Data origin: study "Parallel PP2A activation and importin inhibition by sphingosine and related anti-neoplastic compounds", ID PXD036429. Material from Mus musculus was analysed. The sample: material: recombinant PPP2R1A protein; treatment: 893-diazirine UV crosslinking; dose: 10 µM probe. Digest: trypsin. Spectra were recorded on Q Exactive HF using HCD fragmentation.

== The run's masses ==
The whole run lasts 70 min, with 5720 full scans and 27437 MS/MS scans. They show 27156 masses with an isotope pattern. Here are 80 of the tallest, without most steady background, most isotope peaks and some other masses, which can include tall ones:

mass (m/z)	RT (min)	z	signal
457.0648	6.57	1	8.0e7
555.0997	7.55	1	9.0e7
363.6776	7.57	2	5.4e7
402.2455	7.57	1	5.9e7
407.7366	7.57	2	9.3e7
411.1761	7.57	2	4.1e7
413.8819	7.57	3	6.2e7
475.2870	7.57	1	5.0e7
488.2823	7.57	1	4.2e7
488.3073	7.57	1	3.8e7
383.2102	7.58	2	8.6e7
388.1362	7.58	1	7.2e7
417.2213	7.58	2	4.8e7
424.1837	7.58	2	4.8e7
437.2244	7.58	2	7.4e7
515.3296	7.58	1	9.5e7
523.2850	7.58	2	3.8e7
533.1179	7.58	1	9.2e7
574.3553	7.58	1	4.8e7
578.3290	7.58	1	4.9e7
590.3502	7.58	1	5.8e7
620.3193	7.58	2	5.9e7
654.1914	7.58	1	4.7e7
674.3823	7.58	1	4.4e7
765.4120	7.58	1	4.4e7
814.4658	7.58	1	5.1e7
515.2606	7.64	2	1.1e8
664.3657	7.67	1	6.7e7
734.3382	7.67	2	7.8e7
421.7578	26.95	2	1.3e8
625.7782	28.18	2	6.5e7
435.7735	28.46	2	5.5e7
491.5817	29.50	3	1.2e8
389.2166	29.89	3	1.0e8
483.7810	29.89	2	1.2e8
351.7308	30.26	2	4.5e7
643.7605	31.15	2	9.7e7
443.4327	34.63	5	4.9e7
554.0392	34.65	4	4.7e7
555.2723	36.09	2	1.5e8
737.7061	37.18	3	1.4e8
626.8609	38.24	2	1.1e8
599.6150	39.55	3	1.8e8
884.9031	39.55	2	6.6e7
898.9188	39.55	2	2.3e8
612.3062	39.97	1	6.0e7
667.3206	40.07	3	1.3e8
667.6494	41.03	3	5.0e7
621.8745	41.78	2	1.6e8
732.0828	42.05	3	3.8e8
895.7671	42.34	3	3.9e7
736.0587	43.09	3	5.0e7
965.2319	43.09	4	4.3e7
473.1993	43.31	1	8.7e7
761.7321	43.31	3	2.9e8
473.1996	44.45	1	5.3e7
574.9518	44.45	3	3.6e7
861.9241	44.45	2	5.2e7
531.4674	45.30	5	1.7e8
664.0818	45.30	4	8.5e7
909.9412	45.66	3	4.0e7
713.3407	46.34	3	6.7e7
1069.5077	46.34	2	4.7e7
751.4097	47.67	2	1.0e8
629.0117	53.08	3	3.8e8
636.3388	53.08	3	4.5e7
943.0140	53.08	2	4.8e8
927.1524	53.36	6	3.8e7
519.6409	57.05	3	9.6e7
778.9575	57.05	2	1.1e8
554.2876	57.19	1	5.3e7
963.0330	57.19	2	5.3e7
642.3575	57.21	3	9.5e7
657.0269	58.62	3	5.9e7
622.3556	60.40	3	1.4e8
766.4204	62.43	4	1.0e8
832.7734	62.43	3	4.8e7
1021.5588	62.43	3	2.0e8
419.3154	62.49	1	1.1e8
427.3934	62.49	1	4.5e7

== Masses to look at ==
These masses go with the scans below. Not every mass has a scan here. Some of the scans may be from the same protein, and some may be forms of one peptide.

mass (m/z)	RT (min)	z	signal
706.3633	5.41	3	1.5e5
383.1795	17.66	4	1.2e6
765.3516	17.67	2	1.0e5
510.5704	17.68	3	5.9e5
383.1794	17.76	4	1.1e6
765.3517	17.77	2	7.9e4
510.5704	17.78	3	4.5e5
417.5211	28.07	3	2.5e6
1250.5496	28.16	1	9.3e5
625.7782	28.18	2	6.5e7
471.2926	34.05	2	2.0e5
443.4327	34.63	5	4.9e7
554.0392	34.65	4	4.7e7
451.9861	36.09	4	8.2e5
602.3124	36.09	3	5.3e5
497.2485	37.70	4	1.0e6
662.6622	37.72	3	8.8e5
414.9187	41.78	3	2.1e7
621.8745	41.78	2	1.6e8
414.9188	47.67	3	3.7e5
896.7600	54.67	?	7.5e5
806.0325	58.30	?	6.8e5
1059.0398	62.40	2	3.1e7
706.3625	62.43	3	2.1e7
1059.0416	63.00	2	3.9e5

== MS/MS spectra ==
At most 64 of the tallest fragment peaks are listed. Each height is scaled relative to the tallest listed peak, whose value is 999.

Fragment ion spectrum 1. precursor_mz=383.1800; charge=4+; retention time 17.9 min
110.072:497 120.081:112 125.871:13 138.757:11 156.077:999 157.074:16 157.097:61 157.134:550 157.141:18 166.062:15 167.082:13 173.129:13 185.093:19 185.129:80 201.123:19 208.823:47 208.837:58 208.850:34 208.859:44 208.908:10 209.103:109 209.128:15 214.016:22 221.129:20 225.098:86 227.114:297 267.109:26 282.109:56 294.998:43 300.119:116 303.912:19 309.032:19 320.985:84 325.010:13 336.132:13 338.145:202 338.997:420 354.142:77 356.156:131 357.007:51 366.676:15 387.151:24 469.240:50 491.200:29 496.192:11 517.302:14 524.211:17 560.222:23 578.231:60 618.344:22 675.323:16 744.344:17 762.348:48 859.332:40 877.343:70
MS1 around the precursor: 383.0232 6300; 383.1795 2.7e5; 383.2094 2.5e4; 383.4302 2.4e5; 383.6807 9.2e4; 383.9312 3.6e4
Suggested sequence: AISHEHSPSDLEAH, firm
What each peak is:
y1 156.08
y2 227.11
y3 356.16
y4 469.24
b2 185.13
b6 675.32
b7 762.35
y2-H2O 209.10
y3-H2O 338.15
b7-H2O 744.34
a2 157.13
int SP-CO 157.10
int SP-H2O 167.08
int IS-CO 173.13
int SP 185.09
int IS 201.12
int SH 225.10
int HE 267.11
int PSD-H2O 282.11
int PSD 300.12
int SHE-H2O 336.13
int SHE 354.14
int SPSD 387.15
int SHEH 491.20
H immonium 110.07

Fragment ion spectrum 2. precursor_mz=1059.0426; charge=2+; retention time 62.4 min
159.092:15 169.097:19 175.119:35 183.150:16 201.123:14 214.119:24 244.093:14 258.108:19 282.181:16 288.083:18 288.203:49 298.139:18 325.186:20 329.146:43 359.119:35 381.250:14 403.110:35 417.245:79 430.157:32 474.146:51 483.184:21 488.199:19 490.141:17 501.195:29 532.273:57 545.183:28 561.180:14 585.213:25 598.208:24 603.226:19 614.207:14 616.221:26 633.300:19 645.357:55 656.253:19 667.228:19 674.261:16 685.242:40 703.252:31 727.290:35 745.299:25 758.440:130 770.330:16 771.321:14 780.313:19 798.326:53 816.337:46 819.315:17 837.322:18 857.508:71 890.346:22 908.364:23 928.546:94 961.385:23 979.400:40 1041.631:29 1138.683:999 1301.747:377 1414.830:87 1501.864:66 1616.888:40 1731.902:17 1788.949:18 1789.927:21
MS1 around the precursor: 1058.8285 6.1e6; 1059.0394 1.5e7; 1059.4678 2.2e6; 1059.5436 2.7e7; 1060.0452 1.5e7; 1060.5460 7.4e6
Suggested sequence: AAADGDDSLYPIAVLIDELR, firm
What each peak is:
y1 175.12
y2 288.20
y3 417.25
y4 532.27
y5 645.36
y6 758.44
y7 857.51
y8 928.55
y9 1041.63
y10 1138.68
y11 1301.75
y12 1414.83
y13 1501.86
y14 1616.89
y15 1731.90
y16 1788.95
b3 214.12
b4 329.15
b6 501.20
b7 616.22
b8 703.25
b9 816.34
b10 979.40
b6-H2O 483.18
b7-H2O 598.21
b8-H2O 685.24
b9-H2O 798.33
b10-H2O 961.39
int SL 201.12
int ADG 244.09
int AAD 258.11
int PIA 282.18
int DGD 288.08
int ADGD 359.12
int PIAV 381.25
int DGDD 403.11

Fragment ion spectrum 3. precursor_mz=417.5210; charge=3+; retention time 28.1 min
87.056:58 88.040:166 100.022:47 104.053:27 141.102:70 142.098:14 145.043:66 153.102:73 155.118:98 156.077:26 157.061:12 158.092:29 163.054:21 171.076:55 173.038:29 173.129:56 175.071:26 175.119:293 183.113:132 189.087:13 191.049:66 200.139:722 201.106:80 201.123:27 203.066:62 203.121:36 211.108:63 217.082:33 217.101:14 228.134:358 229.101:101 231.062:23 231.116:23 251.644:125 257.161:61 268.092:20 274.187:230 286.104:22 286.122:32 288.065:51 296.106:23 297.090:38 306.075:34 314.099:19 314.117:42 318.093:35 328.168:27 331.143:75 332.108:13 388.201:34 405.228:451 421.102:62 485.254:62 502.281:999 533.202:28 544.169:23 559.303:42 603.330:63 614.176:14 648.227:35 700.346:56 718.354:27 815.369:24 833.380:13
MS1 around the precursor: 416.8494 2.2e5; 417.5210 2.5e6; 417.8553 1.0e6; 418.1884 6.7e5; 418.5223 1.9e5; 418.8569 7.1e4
Suggested sequence: NLCSDDTPMVR, firm
What each peak is:
y1 175.12
y2 274.19
y3 405.23
y4 502.28
y4++ 251.64
y5 603.33
y6 718.35
y7 833.38
b2 228.13
b3 331.14
b5 533.20
b6 648.23
y1-NH3 158.09
y2-NH3 257.16
y3-NH3 388.20
y4-NH3 485.25
y6-H2O 700.35
y7-H2O 815.37
b2-NH3 211.11
b3-NH3 314.12
a1 87.06
a2 200.14
int CS-CO 163.05
int CS-H2O 173.04
int SD-CO 175.07
int DT-CO 189.09
int CS 191.05
int PM-CO 201.11
int SD 203.07
int MV-CO 203.12
int DT 217.08
int LC 217.10
int PM 229.10
int DD 231.06
int MV 231.12
int CSD-H2O 288.07
int CSD 306.08
int DDT-H2O 314.10
int SDD 318.09
int PMV 328.17
int DDT 332.11
int CSDD 421.10
D immonium 88.04
M immonium 104.05

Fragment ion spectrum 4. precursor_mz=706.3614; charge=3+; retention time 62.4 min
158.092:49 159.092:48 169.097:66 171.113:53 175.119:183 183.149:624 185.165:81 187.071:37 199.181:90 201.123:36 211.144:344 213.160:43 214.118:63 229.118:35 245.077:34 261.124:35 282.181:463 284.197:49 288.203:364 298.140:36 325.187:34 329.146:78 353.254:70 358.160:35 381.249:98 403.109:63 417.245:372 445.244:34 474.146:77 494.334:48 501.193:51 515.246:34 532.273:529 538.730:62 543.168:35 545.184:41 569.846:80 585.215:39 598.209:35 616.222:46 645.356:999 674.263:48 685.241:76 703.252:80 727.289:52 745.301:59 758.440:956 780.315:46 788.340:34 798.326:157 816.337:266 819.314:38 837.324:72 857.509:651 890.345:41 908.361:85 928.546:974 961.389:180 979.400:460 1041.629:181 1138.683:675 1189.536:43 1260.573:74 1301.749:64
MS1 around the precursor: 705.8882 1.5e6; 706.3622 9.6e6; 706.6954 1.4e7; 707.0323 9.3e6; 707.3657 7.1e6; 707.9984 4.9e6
Same neutral mass as scan 2, in a different charge state and at about the same time. The peaks in common include that scan's y4, y5, y6, y7, y8, y9, y10 and y11.
Suggested sequence: AAADGDDSLYPIAVLIDELR, firm
What each peak is:
y1 175.12
y2 288.20
y3 417.25
y4 532.27
y5 645.36
y6 758.44
y7 857.51
y8 928.55
y9 1041.63
y10 1138.68
y10++ 569.85
y11 1301.75
b3 214.12
b4 329.15
b6 501.19
b7 616.22
b8 703.25
b9 816.34
b10 979.40
b12 1189.54
b13 1260.57
y1-NH3 158.09
y4-NH3 515.25
b7-H2O 598.21
b8-H2O 685.24
b9-H2O 798.33
b10-H2O 961.39
a9 788.34
int AV 171.11
int PI-CO 183.15
int VL-CO 185.17
int AD 187.07
int SL 201.12
int PI 211.14
int VL 213.16
int ID 229.12
int DE 245.08
int YP 261.12
int PIA 282.18
int IAV 284.20
int IDE 358.16
int PIAV 381.25
int DGDD 403.11
int YPIA 445.24
int PIAVL 494.33

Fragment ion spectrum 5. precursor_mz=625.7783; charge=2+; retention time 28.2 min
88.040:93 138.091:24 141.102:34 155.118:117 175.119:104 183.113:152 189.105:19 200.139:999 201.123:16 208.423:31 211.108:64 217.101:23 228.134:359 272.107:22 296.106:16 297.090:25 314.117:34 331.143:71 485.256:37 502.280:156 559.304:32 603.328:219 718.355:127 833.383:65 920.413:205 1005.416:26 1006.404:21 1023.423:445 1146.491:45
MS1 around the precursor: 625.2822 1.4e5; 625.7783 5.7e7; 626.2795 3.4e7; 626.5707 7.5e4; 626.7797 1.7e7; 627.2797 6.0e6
The same neutral mass as scan 3, at another charge and at about the same time. Recurring here: scan 3's b2, b3, y1, y4, y5, y6 and y7.
Suggested sequence: NLCSDDTPMVR, firm
What each peak is:
y1 175.12
y4 502.28
y5 603.33
y6 718.36
y7 833.38
y8 920.41
y9 1023.42
b2 228.13
b3 331.14
y4-NH3 485.26
y9-H2O 1005.42
y9-NH3 1006.40
b2-NH3 211.11
b3-NH3 314.12
a2 200.14
int LC-CO 189.11
int LC 217.10
D immonium 88.04

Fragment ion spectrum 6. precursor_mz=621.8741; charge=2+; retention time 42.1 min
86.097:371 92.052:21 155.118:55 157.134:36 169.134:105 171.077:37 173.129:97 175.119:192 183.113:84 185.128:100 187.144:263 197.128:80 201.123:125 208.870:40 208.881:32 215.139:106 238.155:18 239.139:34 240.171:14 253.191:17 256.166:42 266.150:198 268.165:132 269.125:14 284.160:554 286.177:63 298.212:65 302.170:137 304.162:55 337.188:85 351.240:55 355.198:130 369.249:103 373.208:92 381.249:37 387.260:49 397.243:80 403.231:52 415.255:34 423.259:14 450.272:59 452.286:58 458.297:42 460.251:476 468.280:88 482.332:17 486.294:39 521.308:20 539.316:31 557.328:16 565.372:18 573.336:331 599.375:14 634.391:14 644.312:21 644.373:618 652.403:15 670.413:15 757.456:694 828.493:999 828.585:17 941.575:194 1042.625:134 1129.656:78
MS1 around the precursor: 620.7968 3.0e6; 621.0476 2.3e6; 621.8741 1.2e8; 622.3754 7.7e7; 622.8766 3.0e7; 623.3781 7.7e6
Suggested sequence: LSTIALALGVER, firm
What each peak is:
y1 175.12
y2 304.16
y3 403.23
y4 460.25
y5 573.34
y6 644.37
y7 757.46
y8 828.49
y9 941.58
y10 1042.63
y11 1129.66
b2 201.12
b3 302.17
b4 415.26
b5 486.29
b6 599.38
b7 670.41
b2-H2O 183.11
b3-H2O 284.16
b4-H2O 397.24
b5-H2O 468.28
b7-H2O 652.40
a2 173.13
a4 387.26
a5 458.30
int IA-CO 157.13
int IA 185.13
int TI-CO 187.14
int TI-H2O 197.13
int TI 215.14
int ALA 256.17
int TIA-H2O 268.17
int TIA 286.18
int IAL 298.21
int IALA 369.25
int STIA 373.21
L/I immonium 86.10

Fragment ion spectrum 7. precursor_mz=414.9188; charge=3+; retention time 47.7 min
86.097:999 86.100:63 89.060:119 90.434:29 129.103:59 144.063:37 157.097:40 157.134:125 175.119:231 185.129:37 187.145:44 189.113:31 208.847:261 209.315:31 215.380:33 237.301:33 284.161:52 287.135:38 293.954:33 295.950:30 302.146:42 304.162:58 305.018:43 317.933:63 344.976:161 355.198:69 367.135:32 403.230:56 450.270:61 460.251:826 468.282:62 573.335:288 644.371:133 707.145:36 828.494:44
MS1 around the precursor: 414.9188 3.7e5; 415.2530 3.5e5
The same neutral mass as scan 6, at another charge, but 6 min later. Shared peaks include scan 6's y1, y2, y3, y4, y5, y6 and y8.
Suggested sequence: LSTIALALGVER, firm
What each peak is:
y1 175.12
y2 304.16
y3 403.23
y4 460.25
y5 573.34
y6 644.37
y8 828.49
y2-NH3 287.14
b3-H2O 284.16
b5-H2O 468.28
int GV-CO 129.10
int GV 157.10
int IA-CO 157.13
int IA 185.13
L/I immonium 86.10

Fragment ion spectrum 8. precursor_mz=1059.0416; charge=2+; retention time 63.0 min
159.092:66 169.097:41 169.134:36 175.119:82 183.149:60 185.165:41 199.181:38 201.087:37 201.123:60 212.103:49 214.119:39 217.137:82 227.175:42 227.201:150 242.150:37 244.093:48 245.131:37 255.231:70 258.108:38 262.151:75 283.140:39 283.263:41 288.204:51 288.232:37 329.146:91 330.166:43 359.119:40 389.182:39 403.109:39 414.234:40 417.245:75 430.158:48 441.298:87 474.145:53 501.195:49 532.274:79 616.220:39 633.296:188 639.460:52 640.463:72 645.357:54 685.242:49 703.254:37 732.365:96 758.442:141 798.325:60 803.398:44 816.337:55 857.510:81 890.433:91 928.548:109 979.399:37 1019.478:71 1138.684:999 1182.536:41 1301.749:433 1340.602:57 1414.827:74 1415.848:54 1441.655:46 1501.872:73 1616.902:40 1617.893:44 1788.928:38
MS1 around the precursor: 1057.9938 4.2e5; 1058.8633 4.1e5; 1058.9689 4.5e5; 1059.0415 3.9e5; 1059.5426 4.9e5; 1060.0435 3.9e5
The same precursor as scan 2. Recurring here: that scan's y7, y8, y10, y11, y12, y13, y14 and y16.
Suggested sequence: AAADGDDSLYPIAVLIDELR, firm
What each peak is:
y1 175.12
y2 288.20
y3 417.25
y4 532.27
y5 645.36
y6 758.44
y7 857.51
y8 928.55
y10 1138.68
y11 1301.75
y12 1414.83
y13 1501.87
y14 1616.90
y16 1788.93
b3 214.12
b4 329.15
b6 501.20
b7 616.22
b8 703.25
b9 816.34
b10 979.40
b8-H2O 685.24
b9-H2O 798.33
int LI-CO 199.18
int SL 201.12
int LI 227.18
int ADG 244.09
int AAD 258.11
int ADGD 359.12
int DGDD 403.11
y14 isotope 1617.89

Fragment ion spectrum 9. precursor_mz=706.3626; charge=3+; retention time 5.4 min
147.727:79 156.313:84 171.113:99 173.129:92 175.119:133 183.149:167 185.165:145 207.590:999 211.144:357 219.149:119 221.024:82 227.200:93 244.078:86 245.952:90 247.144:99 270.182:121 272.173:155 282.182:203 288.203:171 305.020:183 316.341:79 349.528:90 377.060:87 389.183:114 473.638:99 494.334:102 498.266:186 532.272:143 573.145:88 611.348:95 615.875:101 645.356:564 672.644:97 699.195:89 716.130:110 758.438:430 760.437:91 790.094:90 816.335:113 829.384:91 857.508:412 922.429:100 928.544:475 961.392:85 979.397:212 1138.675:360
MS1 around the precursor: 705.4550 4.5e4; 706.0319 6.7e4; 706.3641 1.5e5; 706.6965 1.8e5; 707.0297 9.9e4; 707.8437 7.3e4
Same neutral mass as scan 8, at another charge, but 58 min earlier. Shared peaks include that scan's y1, y2, y4, y5, y6, y7, y8 and y10.
Suggested sequence: AAADGDDSLYPIAVLIDELR, good
What each peak is:
y1 175.12
y2 288.20
y4 532.27
y5 645.36
y6 758.44
y7 857.51
y8 928.54
y10 1138.68
b9 816.34
b10 979.40
b10-H2O 961.39
int PIA 282.18
int PIAVL 494.33

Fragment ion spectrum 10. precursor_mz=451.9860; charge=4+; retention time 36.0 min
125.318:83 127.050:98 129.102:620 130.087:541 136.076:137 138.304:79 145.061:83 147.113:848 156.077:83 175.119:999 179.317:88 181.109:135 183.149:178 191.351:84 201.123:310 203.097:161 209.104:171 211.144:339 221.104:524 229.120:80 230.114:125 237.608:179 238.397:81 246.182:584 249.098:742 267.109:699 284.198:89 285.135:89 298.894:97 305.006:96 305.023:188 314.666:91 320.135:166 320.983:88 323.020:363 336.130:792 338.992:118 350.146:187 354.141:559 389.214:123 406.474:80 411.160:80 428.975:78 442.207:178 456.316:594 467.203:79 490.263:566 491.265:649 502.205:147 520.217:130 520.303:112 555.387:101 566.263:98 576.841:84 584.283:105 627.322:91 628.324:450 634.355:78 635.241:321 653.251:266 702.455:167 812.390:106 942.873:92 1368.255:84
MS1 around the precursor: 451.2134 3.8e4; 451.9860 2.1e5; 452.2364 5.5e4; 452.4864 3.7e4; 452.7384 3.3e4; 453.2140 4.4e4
Suggested sequence: EHSPSDLEAHFVPLVK, firm
What each peak is:
y1 147.11
y2 246.18
y4 456.32
y5 555.39
y6 702.46
y9++ 520.30
y10++ 576.84
y11++ 634.36
b2 267.11
b3 354.14
b6 653.25
y1-H2O 129.10
y1-NH3 130.09
b2-H2O 249.10
b3-H2O 336.13
b5-H2O 520.22
b6-H2O 635.24
int AH-CO 181.11
int PL-CO 183.15
int DL-CO 201.12
int AH 209.10
int PL 211.14
int DL 229.12
int HF 285.14

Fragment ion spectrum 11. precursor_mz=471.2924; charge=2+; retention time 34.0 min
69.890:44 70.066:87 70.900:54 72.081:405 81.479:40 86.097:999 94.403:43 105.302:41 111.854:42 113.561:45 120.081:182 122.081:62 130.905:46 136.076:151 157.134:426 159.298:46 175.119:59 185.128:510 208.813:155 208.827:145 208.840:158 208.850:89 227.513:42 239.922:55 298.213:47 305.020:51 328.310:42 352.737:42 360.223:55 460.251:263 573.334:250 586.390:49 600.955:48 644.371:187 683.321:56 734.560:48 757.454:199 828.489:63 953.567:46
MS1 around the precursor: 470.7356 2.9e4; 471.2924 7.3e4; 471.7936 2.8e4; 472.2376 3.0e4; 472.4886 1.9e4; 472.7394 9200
Against scan 6, this peptide measures about 301.16 Da lighter. Shared peaks include scan 6's y1, y4, y5, y6, y7 and y8. Moved by the same mass: scan 6's b5 to 185.13 (b2 here), b6 to 298.21 (b3 here).
Suggested sequence: IALALGVER, firm
What each peak is:
y1 175.12
y4 460.25
y5 573.33
y6 644.37
y7 757.45
y8 828.49
b2 185.13
b3 298.21
a2 157.13
V immonium 72.08
L/I immonium 86.10

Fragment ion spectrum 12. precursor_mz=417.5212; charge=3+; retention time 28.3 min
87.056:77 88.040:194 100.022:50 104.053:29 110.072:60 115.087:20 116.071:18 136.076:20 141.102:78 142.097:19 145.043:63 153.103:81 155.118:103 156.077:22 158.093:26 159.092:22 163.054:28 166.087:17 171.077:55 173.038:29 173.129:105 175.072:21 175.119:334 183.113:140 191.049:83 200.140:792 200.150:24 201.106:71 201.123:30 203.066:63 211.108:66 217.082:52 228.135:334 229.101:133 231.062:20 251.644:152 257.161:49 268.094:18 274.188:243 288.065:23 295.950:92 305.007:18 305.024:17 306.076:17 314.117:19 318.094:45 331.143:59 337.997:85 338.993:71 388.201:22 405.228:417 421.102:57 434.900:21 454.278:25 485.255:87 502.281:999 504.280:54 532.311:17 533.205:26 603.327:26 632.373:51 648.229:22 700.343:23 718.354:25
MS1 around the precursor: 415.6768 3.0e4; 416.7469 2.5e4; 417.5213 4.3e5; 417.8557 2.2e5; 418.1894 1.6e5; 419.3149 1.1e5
Same neutral mass as scan 5, in a different charge state and at about the same time. The peaks in common include scan 5's b2, b3, y1, y4, y5 and y6.
Suggested sequence: NLCSDDTPMVR, firm
What each peak is:
y1 175.12
y2 274.19
y3 405.23
y4 502.28
y4++ 251.64
y5 603.33
y6 718.35
b2 228.14
b3 331.14
b5 533.21
b6 648.23
y1-NH3 158.09
y2-NH3 257.16
y3-NH3 388.20
y4-NH3 485.26
y6-H2O 700.34
b2-NH3 211.11
b3-NH3 314.12
a1 87.06
a2 200.14
int CS-CO 163.05
int CS-H2O 173.04
int SD-CO 175.07
int CS 191.05
int PM-CO 201.11
int SD 203.07
int DT 217.08
int PM 229.10
int DD 231.06
int CSD-H2O 288.07
int CSD 306.08
int SDD 318.09
int CSDD 421.10
D immonium 88.04
M immonium 104.05

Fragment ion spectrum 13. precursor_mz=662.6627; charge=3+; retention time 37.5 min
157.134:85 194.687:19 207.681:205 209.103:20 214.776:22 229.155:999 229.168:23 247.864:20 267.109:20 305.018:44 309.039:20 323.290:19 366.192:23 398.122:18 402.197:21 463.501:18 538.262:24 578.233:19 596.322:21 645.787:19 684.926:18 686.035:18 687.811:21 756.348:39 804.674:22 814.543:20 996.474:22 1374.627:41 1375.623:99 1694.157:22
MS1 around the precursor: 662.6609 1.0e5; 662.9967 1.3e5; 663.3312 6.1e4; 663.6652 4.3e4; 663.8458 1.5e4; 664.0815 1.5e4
Suggested sequence: AISHEHSPSDLEAHFVPL, tentative
What each peak is:
y2 229.16
b5 538.26
b13 1374.63
b14++ 756.35
a2 157.13
int AH 209.10
int HE 267.11

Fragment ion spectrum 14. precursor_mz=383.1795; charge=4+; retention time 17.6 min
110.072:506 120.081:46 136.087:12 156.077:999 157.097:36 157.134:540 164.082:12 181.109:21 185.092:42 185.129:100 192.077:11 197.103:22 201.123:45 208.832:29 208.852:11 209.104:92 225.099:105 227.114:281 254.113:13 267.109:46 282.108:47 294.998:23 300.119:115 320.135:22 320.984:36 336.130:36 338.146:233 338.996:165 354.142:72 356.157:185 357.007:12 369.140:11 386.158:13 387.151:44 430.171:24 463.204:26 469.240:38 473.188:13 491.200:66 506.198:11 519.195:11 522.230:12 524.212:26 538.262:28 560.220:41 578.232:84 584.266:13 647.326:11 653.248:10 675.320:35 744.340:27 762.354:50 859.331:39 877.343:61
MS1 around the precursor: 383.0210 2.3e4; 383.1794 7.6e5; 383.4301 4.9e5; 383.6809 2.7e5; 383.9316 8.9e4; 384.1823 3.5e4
Same precursor as scan 1 and at about the same time. The peaks in common include that scan's b2, b6, b7, y1, y2, y3 and y4.
Suggested sequence: AISHEHSPSDLEAH, firm
What each peak is:
y1 156.08
y2 227.11
y3 356.16
y4 469.24
y5 584.27
b2 185.13
b5 538.26
b6 675.32
b7 762.35
y2-H2O 209.10
y3-H2O 338.15
b7-H2O 744.34
b10-H2O++ 522.23
a2 157.13
a6 647.33
int SP-CO 157.10
int SP 185.09
int SH-CO 197.10
int IS 201.12
int SH 225.10
int HE 267.11
int PSD-H2O 282.11
int PSD 300.12
int SHE-H2O 336.13
int SHE 354.14
int SPSD 387.15
int SHEH 491.20
H immonium 110.07

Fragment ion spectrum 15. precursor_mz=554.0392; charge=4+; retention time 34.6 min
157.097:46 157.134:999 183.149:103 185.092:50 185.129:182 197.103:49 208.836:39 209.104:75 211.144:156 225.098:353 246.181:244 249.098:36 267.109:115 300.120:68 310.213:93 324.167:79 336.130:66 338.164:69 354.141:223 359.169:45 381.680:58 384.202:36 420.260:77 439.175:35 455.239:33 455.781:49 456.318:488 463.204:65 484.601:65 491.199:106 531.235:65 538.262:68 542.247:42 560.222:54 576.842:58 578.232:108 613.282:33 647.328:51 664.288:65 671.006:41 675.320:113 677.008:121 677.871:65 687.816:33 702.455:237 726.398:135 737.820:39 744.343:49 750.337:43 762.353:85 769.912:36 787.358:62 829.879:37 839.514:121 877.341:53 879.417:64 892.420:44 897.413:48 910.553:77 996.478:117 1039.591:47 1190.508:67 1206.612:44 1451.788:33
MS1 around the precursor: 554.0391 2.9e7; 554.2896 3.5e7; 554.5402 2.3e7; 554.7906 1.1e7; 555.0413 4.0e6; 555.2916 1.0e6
Relative to scan 10, the neutral mass is about 408.21 Da heavier. Recurring here: scan 10's y2, y4, y6 and y10++. Shifted by that mass: scan 10's b2 to 675.32 (b6 here), b3 to 762.35 (b7 here).
Suggested sequence: AISHEHSPSDLEAHFVPLVK, firm
What each peak is:
y2 246.18
y4 456.32
y6 702.46
y7 839.51
y7++ 420.26
y8 910.55
y8++ 455.78
y9 1039.59
y10++ 576.84
y12++ 677.87
y13 1451.79
y13++ 726.40
y13+++ 484.60
y14++ 769.91
y18+++ 677.01
b2 185.13
b5 538.26
b6 675.32
b6++ 338.16
b7 762.35
b7++ 381.68
b10++ 531.24
b13++ 687.82
b15++ 829.88
b16++ 879.42
b7-H2O 744.34
a2 157.13
a6 647.33
int SP-CO 157.10
int PL-CO 183.15
int SP 185.09
int SH-CO 197.10
int AH 209.10
int PL 211.14
int SH 225.10
int HE-H2O 249.10
int HE 267.11
int PSD 300.12
int VPL 310.21
int SHE-H2O 336.13
int SHE 354.14
int HFV 384.20
int AHFV 455.24
int SHEH 491.20
int PSDLE 542.25
int PSDLEA 613.28

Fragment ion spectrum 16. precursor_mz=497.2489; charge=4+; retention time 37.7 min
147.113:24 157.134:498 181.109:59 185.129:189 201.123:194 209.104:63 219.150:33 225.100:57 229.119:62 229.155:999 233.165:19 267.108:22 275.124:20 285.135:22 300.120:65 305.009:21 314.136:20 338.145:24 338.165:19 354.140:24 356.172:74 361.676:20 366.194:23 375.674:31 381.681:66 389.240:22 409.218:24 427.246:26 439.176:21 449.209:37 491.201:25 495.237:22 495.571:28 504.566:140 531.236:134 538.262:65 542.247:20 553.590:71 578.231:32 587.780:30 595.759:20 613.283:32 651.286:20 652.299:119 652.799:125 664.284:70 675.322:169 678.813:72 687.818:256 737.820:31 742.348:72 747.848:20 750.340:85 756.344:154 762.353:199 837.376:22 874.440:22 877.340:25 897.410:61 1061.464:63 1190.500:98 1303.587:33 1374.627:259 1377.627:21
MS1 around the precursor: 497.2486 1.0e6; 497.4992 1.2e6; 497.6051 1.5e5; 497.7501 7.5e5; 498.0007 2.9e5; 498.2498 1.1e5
Against scan 15, the neutral mass is about 227.16 Da lighter. Recurring here: scan 15's b2, b5, b6, b6++, b7, b7++, b10++ and b13++. Moved by the same mass: that scan's y4 to 229.16 (y2 here).
Suggested sequence: AISHEHSPSDLEAHFVPL, firm
What each peak is:
y2 229.16
b2 185.13
b4 409.22
b5 538.26
b6 675.32
b6++ 338.17
b7 762.35
b7++ 381.68
b10 1061.46
b10++ 531.24
b11++ 587.78
b12 1303.59
b12++ 652.30
b13 1374.63
b13++ 687.82
b14++ 756.34
b14+++ 504.57
b15+++ 553.59
b13-H2O++ 678.81
a2 157.13
int AH-CO 181.11
int IS 201.12
int AH 209.10
int SH 225.10
int DL 229.12
int HE 267.11
int HF 285.14
int PSD 300.12
int EAH 338.15
int SHE 354.14
int AHF 356.17
int SHEH 491.20
int PSDLE 542.25
int PSDLEA 613.28
b12++ isotope 652.80

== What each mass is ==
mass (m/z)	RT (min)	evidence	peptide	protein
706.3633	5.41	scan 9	AAADGDDSLYPIAVLIDELR	Ppp2r1a
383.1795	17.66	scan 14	AISHEHSPSDLEAH	Ppp2r1a
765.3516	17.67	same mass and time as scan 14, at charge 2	AISHEHSPSDLEAH	Ppp2r1a
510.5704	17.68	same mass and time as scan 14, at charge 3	AISHEHSPSDLEAH	Ppp2r1a
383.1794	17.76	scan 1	AISHEHSPSDLEAH	Ppp2r1a
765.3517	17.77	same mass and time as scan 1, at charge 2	AISHEHSPSDLEAH	Ppp2r1a
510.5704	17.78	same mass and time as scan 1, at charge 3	AISHEHSPSDLEAH	Ppp2r1a
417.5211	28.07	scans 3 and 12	NLCSDDTPMVR	Ppp2r1a
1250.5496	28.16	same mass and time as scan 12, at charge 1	NLCSDDTPMVR	Ppp2r1a
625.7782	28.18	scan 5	NLCSDDTPMVR	Ppp2r1a
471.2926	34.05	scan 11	IALALGVER	Ppp2r1a (or a close relative)
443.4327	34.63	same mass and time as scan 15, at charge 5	AISHEHSPSDLEAHFVPLVK	Ppp2r1a
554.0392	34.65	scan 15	AISHEHSPSDLEAHFVPLVK	Ppp2r1a
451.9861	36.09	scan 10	EHSPSDLEAHFVPLVK	Ppp2r1a
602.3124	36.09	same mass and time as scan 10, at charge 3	EHSPSDLEAHFVPLVK	Ppp2r1a
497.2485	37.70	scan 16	AISHEHSPSDLEAHFVPL	Ppp2r1a
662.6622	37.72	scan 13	AISHEHSPSDLEAHFVPL (uncertain)	Ppp2r1a, if the peptide is right
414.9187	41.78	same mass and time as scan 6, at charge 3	LSTIALALGVER	Ppp2r1a (or a close relative)
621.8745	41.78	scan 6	LSTIALALGVER	Ppp2r1a (or a close relative)
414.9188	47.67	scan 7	LSTIALALGVER	Ppp2r1a (or a close relative)
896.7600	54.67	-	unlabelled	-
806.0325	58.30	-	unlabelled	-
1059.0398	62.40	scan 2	AAADGDDSLYPIAVLIDELR	Ppp2r1a
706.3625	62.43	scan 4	AAADGDDSLYPIAVLIDELR	Ppp2r1a
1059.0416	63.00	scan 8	AAADGDDSLYPIAVLIDELR	Ppp2r1a

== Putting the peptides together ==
- Scans 1, 2, 3, 4, 5, 6, 7, 8, 9, 10, 11, 12, 14, 15 and 16: 8 peptides of Serine/threonine-protein phosphatase 2A 65 kDa regulatory subunit A alpha isoform (Ppp2r1a, Q76MZ3). These scans cover residues 2-21, 35-46, 114-133 and 172-182 of its 589 residues. 2 of the peptides could also come from a close relative. Scan 13 may belong here too.